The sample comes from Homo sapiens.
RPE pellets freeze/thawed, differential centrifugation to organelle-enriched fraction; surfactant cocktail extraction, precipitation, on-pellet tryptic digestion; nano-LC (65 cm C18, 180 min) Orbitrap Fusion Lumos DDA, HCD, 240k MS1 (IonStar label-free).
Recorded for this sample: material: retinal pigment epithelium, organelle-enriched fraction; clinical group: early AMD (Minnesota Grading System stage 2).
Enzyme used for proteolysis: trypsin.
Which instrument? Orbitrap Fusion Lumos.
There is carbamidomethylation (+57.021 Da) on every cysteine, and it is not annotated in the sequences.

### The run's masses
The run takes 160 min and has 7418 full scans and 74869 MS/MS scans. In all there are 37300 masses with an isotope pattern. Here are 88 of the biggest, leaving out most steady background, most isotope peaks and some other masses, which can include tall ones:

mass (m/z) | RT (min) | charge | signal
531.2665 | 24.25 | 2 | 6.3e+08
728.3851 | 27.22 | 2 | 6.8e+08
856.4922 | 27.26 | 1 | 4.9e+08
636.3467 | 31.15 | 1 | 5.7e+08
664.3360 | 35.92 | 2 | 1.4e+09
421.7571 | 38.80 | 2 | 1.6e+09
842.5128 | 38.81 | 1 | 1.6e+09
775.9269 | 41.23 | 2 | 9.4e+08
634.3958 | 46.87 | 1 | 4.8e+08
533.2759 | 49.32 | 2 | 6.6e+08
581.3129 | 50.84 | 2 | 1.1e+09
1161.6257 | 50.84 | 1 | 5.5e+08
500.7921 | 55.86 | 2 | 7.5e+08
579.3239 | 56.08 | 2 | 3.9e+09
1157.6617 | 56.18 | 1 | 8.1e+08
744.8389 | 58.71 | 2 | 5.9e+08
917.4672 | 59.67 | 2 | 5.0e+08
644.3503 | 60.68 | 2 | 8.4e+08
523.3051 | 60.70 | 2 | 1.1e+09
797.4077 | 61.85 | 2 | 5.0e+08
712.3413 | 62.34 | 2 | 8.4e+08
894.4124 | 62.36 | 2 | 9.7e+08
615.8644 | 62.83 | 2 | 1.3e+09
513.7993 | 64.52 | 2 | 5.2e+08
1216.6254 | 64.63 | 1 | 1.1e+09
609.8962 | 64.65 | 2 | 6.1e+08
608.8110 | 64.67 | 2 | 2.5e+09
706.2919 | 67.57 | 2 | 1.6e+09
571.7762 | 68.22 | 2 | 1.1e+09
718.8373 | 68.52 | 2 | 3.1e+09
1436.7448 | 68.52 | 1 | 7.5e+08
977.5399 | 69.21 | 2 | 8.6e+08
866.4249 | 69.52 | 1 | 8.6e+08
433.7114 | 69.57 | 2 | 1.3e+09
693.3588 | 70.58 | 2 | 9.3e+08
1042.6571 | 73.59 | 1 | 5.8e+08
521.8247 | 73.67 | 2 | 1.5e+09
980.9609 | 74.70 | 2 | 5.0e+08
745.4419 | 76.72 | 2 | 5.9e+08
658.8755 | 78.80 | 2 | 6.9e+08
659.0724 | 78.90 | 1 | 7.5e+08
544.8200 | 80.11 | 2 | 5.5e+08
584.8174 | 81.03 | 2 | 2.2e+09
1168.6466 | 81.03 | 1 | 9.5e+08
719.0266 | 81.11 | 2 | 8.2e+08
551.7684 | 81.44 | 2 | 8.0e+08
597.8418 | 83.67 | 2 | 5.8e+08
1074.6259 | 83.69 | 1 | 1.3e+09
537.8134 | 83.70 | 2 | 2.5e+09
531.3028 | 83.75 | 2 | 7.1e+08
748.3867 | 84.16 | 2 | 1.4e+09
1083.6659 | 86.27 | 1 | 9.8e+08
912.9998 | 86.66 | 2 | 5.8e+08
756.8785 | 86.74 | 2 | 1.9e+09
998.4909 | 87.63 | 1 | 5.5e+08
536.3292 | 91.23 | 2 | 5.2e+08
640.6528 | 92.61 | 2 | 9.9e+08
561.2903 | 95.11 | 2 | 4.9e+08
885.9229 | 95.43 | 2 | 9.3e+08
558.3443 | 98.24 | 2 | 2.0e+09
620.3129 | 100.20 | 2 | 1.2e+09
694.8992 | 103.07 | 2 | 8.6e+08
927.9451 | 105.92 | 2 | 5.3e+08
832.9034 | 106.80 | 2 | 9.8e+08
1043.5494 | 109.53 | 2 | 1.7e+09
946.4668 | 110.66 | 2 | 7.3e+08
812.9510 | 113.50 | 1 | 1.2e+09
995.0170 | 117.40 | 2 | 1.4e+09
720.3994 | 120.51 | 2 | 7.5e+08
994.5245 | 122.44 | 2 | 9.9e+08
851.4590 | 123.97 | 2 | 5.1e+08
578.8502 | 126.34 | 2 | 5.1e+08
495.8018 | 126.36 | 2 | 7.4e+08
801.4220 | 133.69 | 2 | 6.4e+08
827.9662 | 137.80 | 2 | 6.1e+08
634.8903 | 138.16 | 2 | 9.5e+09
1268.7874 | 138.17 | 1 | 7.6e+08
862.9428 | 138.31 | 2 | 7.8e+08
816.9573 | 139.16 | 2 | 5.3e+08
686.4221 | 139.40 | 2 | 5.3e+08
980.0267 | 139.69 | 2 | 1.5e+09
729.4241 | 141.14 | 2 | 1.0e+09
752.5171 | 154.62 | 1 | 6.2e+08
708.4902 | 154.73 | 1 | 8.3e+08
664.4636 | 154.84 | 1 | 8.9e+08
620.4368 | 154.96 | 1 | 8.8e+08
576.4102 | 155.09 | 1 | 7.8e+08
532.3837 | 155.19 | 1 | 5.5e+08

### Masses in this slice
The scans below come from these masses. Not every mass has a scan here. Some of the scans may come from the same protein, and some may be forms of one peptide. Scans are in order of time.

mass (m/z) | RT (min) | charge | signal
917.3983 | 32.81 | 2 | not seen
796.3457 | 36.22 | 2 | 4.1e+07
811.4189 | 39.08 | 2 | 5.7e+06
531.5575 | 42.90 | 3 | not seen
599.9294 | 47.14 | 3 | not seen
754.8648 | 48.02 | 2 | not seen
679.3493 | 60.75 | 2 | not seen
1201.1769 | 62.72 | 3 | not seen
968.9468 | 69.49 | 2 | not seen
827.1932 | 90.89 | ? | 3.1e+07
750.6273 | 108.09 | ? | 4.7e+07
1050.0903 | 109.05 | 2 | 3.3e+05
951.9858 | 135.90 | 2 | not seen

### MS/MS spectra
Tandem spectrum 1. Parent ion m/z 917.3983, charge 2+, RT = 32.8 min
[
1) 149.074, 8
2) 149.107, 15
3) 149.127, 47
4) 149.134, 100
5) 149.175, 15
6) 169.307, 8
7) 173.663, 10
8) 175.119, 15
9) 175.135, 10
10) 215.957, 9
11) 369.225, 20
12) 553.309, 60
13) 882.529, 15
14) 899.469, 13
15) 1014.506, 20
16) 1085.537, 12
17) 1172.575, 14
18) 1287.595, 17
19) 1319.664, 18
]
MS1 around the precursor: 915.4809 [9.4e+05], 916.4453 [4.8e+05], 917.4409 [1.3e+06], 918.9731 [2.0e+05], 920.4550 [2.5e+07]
Fragment annotation: {"y1": 175.119, "y3": 369.225, "y5": 553.309, "y9": 1014.506, "y10": 1085.537, "y11": 1172.575, "y12": 1287.595}
Candidates:
1) ADSDSADSACTTVPSPPR | high, 90%

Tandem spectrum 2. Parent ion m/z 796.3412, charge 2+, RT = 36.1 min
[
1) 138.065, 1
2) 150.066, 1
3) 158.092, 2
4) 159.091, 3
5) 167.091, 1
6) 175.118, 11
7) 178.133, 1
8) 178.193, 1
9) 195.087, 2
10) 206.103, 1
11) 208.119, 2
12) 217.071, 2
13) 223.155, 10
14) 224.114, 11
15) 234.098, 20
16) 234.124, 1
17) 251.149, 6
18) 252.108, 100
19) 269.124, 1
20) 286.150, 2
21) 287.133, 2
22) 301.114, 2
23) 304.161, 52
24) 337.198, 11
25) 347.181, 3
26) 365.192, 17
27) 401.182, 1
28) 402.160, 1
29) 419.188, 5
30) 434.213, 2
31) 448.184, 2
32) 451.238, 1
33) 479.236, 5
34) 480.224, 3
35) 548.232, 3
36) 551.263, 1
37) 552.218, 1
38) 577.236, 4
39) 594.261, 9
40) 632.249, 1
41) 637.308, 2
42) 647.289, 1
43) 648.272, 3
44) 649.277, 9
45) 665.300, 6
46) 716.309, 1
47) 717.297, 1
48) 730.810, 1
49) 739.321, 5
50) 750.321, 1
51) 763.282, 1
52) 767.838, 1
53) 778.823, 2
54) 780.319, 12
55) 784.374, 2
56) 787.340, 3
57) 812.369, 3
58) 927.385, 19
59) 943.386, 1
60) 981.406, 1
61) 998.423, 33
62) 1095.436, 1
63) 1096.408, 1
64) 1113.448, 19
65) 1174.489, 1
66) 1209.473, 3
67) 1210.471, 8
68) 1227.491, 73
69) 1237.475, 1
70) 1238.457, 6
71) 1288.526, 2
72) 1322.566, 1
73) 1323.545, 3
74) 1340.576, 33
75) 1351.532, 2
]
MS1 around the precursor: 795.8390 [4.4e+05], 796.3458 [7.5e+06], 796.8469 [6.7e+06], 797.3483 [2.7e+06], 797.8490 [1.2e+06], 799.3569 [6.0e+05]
Fragment annotation: {"y1-NH3": 158.092, "internal GH-CO": 167.091, "y1": 175.118, "internal GH": 195.087, "internal HI-CO": 223.155, "a3": 224.114, "b3-H2O": 234.098, "internal HI": 251.149, "b3": 252.108, "y2-H2O": 286.150, "y2-NH3": 287.133, "internal NDA": 301.114, "y2": 304.161, "a4": 337.198, "b4-H2O": 347.181, "b4": 365.192, "y3-NH3": 402.160, "y3": 419.188, "internal NDAF": 448.184, "a5": 451.238, "b5": 479.236, "y4": 548.232, "b6-NH3": 577.236, "b6": 594.261, "y5-NH3": 632.249, "a7": 637.308, "b7-H2O": 647.289, "b7-NH3": 648.272, "y5": 649.277, "b7": 665.300, "y12-NH3²⁺": 730.810, "y12²⁺": 739.321, "y13²⁺": 767.838, "y6": 780.319, "a8": 784.374, "parent-H2O²⁺": 787.340, "b8": 812.369, "y7": 927.385, "y8": 998.423, "y9-H2O": 1095.436, "y9": 1113.448, "y10-H2O": 1209.473, "y10-NH3": 1210.471, "y10": 1227.491, "b12": 1288.526, "y11-H2O": 1322.566, "y11-NH3": 1323.545, "y11": 1340.576}
Candidates:
1) GGHINDAFMTEDER | very high, 99%

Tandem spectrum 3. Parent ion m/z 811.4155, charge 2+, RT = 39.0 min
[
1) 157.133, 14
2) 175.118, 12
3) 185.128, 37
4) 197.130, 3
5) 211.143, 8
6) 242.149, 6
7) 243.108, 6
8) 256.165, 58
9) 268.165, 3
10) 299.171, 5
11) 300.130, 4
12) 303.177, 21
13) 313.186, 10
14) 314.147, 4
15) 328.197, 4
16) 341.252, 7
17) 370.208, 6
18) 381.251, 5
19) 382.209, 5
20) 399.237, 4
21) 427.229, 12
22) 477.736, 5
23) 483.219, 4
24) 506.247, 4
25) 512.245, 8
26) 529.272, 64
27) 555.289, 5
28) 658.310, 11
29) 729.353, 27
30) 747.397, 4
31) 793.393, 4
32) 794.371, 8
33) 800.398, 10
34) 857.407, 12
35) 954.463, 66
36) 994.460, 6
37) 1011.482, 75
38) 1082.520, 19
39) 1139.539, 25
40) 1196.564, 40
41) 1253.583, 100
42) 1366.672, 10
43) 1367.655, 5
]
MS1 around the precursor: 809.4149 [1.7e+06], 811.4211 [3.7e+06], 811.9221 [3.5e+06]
Fragment annotation: {"a2": 157.133, "y1": 175.118, "b2": 185.128, "internal ALG": 242.149, "internal GGGA": 243.108, "b3": 256.165, "internal ALGG": 299.171, "y2": 303.177, "internal AALG": 313.186, "y9²⁺": 477.736, "y10²⁺": 506.247, "y4-NH3": 512.245, "y4": 529.272, "y5": 658.310, "y6": 729.353, "y7": 800.398, "y8": 857.407, "y9": 954.463, "y10-NH3": 994.460, "y10": 1011.482, "y11": 1082.520, "y12": 1139.539, "y13": 1196.564, "y14": 1253.583, "y15": 1366.672}
Candidates:
1) LAALGGGAGPGAAEPEQR | very high, 99%

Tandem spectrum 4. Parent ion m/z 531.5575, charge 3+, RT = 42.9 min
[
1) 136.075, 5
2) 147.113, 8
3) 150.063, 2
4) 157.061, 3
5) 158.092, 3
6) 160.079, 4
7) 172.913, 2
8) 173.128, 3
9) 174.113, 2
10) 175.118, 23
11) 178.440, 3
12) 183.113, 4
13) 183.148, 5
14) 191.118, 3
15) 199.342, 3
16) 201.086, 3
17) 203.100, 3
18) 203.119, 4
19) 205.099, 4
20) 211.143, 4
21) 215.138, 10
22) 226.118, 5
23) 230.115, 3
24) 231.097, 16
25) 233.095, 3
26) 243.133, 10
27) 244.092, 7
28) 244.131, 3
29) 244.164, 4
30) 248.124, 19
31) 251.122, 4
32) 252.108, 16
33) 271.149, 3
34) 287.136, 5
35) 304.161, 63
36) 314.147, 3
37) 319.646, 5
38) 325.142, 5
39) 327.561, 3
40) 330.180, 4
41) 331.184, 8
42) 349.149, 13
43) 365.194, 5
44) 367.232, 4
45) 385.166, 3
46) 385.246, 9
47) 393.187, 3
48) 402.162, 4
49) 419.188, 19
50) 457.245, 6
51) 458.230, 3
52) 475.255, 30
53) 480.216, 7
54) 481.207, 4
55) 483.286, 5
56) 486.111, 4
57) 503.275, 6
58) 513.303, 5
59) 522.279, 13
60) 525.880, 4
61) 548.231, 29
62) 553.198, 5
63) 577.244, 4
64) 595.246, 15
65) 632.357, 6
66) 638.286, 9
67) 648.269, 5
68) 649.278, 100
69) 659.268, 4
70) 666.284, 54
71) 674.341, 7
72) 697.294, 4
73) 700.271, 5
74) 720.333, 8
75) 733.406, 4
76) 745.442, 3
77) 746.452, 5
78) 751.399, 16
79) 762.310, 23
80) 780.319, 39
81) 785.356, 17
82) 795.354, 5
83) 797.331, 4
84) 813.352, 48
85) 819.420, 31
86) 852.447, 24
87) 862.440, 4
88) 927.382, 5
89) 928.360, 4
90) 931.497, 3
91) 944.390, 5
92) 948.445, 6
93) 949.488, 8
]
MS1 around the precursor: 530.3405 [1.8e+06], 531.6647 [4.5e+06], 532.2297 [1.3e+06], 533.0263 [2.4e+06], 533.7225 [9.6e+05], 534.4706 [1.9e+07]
Compared with scan 2, the neutral mass is about 0.98 Da heavier. Recurring here: scan 2's b4, y1, y2, y3, y4, y5, y6 and y7. Shifted by that mass: scan 2's b5 to 480.216, b6 to 595.246, b7 to 666.284, b8 to 813.352.
Fragment annotation: {"y1-NH3": 158.092, "y1": 175.118, "internal MT-CO": 205.099, "internal TE": 231.097, "internal MT": 233.095, "b3": 252.108, "y2-NH3": 287.136, "y2": 304.161, "y5²⁺": 325.142, "b4": 365.194, "y3-NH3": 402.162, "y3": 419.188, "b5": 480.216, "parent-NH3³⁺": 525.880, "y4": 548.231, "b6": 595.246, "a7": 638.286, "b7-H2O": 648.269, "y5": 649.278, "b7": 666.284, "y6-H2O": 762.310, "y6": 780.319, "a8": 785.356, "b8": 813.352, "y7": 927.382, "b9": 944.390}
Candidates:
1) GGHIN[Deamidated]DAFMTEDER | very high, 99%

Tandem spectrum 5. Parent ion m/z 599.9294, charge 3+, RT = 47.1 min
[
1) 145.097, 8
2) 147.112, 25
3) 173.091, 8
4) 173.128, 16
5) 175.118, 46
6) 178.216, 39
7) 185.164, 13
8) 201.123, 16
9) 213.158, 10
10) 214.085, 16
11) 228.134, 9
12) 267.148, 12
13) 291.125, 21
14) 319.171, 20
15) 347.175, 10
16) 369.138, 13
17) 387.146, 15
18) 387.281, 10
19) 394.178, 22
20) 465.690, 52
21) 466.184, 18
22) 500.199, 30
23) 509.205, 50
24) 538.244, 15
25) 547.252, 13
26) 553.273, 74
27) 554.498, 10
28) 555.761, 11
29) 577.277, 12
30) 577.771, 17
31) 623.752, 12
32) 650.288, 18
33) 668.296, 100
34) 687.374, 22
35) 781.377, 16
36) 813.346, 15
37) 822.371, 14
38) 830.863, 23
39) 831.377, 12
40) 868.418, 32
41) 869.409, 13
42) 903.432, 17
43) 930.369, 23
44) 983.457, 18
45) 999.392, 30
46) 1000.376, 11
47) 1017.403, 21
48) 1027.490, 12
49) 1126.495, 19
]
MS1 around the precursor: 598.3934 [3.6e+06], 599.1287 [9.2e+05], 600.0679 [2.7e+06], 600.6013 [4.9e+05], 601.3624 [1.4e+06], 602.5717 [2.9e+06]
Fragment annotation: {"internal SL-CO": 173.128, "y1": 175.118, "internal SL": 201.123, "b5²⁺": 291.125, "y3": 319.171, "b8²⁺": 465.690, "b9-H2O²⁺": 500.199, "b9²⁺": 509.205, "y5": 553.273, "y6-H2O": 650.288, "y6": 668.296, "y7": 781.377, "y15²⁺": 830.863, "y8": 868.418, "b8": 930.369, "y9": 983.457, "b9-H2O": 999.392, "b9-NH3": 1000.376, "b9": 1017.403}
Candidates:
1) HGRDDSFDSLDSFGSR | very high, 99%

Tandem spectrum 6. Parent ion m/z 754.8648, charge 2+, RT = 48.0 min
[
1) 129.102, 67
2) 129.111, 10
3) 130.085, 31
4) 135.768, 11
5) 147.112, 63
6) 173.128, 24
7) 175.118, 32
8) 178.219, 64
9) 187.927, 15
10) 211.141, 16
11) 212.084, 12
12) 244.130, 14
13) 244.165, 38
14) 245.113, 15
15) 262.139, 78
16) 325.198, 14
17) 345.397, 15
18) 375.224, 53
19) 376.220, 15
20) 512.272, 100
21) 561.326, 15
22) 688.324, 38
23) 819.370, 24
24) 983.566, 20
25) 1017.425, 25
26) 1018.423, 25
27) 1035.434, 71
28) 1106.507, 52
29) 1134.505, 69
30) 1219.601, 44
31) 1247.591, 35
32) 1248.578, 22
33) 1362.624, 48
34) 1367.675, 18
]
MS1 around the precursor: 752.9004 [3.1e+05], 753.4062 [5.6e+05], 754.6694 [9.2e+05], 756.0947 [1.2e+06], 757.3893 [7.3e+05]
Fragment annotation: {"y1-H2O": 129.102, "y1-NH3": 130.085, "y1": 147.112, "a2": 173.128, "y2-H2O": 244.130, "y2-NH3": 245.113, "y2": 262.139, "y3": 375.224, "y5": 561.326, "b6": 688.324, "b7": 819.370, "b9-H2O": 1017.425, "b9-NH3": 1018.423, "b9": 1035.434, "a10": 1106.507, "b10": 1134.505, "a11": 1219.601, "b11": 1247.591, "b12": 1362.624}
Candidates:
1) SLSREDMESVLDK | very high, 99%

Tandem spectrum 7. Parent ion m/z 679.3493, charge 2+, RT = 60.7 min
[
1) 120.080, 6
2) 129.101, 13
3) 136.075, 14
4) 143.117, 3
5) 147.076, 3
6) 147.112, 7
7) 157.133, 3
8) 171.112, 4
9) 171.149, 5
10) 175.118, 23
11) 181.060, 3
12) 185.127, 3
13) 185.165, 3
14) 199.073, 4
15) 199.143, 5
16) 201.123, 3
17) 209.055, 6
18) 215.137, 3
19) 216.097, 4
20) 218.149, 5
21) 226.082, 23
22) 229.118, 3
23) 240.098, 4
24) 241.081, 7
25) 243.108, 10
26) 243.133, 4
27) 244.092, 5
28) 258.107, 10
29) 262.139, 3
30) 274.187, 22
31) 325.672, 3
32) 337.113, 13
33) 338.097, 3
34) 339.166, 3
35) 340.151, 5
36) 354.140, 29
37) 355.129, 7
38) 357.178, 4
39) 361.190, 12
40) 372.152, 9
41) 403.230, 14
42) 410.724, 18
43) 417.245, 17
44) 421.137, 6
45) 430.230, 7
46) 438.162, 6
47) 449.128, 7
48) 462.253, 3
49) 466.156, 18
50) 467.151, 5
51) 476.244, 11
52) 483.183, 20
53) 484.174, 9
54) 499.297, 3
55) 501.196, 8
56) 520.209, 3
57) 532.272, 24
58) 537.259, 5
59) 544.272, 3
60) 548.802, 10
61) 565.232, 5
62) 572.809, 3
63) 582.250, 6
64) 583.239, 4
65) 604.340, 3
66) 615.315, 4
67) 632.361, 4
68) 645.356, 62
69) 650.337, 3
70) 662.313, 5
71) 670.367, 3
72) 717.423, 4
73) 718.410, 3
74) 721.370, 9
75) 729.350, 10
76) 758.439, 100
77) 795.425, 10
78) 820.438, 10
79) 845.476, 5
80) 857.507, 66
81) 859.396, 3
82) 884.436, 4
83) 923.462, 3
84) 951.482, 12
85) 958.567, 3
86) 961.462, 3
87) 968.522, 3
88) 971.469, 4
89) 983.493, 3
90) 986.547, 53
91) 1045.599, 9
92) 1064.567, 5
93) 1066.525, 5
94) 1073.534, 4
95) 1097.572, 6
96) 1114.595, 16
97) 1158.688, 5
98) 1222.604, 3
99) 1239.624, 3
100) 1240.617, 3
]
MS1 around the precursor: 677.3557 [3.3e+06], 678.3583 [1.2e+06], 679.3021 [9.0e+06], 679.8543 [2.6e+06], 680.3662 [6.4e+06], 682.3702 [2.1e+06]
Fragment annotation: {"y1": 175.118, "internal EV-CO": 201.123, "internal LE-CO": 215.137, "a2": 216.097, "b2-H2O": 226.082, "internal EV": 229.118, "internal QE-H2O": 240.098, "internal NQ": 243.108, "internal LE": 243.133, "b2": 244.092, "internal QE": 258.107, "y2": 274.187, "internal QEV-H2O": 339.166, "b3-H2O": 354.140, "b3-NH3": 355.129, "internal QEV": 357.178, "b3": 372.152, "y3": 403.230, "b4-H2O": 483.183, "b4": 501.196, "y4": 532.272, "y9-H2O²⁺": 548.802, "b5-H2O": 582.250, "b5-NH3": 583.239, "y5": 645.356, "y6": 758.439, "y7": 857.507, "y8": 986.547, "y9-NH3": 1097.572}
Candidates:
1) ENQEVILEEVR | very high, 99%

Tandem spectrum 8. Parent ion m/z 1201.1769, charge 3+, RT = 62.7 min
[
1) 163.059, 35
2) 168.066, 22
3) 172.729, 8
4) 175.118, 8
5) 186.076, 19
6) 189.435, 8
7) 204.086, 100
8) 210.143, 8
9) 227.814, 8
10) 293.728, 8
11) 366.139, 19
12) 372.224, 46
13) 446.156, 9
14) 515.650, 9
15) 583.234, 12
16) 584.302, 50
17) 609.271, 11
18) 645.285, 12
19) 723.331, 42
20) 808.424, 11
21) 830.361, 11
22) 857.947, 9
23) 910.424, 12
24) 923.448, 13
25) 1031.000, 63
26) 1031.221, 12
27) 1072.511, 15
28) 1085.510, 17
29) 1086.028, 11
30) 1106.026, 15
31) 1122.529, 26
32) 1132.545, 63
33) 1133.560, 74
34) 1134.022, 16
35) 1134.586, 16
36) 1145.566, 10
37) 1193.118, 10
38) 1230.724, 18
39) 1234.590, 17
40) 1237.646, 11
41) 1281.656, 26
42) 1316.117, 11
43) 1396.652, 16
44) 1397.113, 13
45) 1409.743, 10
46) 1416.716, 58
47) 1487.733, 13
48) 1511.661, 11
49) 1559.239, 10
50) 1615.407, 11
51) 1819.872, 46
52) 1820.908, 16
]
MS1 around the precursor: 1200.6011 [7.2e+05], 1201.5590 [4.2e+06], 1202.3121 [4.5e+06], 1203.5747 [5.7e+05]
Fragment annotation: {"oxonium HexNAc-2H2O": 168.066, "y1": 175.118, "oxonium HexNAc-H2O": 186.076, "oxonium HexNAc": 204.086, "oxonium HexHexNAc": 366.139, "b4": 446.156, "b6": 645.285, "y6": 723.331, "y14²⁺": 808.424, "y8": 923.448, "Y0²⁺": 1031.000, "Y1²⁺": 1132.545, "y12": 1416.716, "y13": 1487.733}
Candidates:
1) N[Glycan:HexNAc2Hex7]ESDKAPWPLSLPGCPHR | high, 90%

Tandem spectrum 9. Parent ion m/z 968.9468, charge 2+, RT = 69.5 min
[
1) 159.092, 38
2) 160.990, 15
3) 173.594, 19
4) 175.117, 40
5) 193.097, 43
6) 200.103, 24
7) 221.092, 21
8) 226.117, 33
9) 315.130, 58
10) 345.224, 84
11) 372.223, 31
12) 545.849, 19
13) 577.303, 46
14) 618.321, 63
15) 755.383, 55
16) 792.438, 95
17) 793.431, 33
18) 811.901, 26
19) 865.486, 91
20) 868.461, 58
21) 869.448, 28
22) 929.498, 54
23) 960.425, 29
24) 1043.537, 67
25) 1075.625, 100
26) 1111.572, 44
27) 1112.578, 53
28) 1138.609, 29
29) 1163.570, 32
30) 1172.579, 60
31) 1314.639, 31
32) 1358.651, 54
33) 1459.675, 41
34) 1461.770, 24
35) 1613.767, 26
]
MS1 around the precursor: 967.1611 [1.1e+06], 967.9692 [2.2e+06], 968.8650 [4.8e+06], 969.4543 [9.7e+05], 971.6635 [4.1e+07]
Fragment annotation: {"imm(W)": 159.092, "y1": 175.117, "b2": 200.103, "b3": 315.130, "y7": 792.438, "y13²⁺": 811.901, "y8": 929.498, "parent-NH3²⁺": 960.425, "y9": 1043.537, "y10": 1172.579, "y11": 1358.651}
Candidates:
1) AQDYTWENHGFSLVNR | very high, 99%

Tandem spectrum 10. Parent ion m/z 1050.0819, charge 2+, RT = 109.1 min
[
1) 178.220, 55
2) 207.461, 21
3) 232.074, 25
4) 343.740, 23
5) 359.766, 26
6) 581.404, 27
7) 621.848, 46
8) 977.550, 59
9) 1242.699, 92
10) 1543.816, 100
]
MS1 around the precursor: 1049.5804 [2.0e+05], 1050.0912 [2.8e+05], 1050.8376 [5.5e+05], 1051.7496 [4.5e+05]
Fragment annotation: {"y13²⁺": 621.848, "y10": 977.550, "y13": 1242.699, "y16": 1543.816}
Candidates:
1) IIETVPGFPPAPPAPGAAQIR | low, 60%

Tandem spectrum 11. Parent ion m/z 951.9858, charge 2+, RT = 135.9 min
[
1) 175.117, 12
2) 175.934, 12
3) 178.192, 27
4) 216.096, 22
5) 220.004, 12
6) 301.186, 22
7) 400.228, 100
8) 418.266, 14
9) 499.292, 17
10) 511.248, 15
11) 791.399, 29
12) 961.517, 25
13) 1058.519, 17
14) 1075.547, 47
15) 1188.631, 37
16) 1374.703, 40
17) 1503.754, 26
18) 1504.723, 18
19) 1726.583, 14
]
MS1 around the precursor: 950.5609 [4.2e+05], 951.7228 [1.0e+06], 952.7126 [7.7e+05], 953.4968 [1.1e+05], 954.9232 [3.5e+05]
Fragment annotation: {"y1": 175.117, "b3": 216.096, "y3": 400.228, "y4": 499.292, "b6-H2O": 511.248, "y6": 791.399, "y8": 961.517, "y9-NH3": 1058.519, "y9": 1075.547, "y10": 1188.631, "y11": 1374.703, "b14": 1503.754}
Candidates:
1) TGGIAEWLNGLEYVPQR | very high, 99%

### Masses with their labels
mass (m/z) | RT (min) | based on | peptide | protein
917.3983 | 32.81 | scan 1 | ADSDSADSACTTVPSPPR | EPHB3
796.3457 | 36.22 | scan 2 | GGHINDAFMTEDER | CLTRN
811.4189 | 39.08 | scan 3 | LAALGGGAGPGAAEPEQR | TPRN
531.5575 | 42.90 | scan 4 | GGHIN[Deamidated]DAFMTEDER | CLTRN
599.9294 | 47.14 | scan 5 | HGRDDSFDSLDSFGSR | LIMCH1
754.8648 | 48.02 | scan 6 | SLSREDMESVLDK | SRPRA
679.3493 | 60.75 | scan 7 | ENQEVILEEVR | SORL1
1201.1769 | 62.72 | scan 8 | N[Glycan:HexNAc2Hex7]ESDKAPWPLSLPGCPHR | ACP2
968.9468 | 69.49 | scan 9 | AQDYTWENHGFSLVNR | SESN3
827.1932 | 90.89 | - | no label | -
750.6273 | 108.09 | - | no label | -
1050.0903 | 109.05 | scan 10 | IIETVPGFPPAPPAPGAAQIR (uncertain) | TPRN, if the peptide is right
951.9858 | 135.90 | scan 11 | TGGIAEWLNGLEYVPQR | SESN3

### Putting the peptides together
- Scans 9 and 11: 2 peptides of Sestrin-3 (SESN3, P58005). These scans cover residues 135-151 and 351-366 of its 492 residues.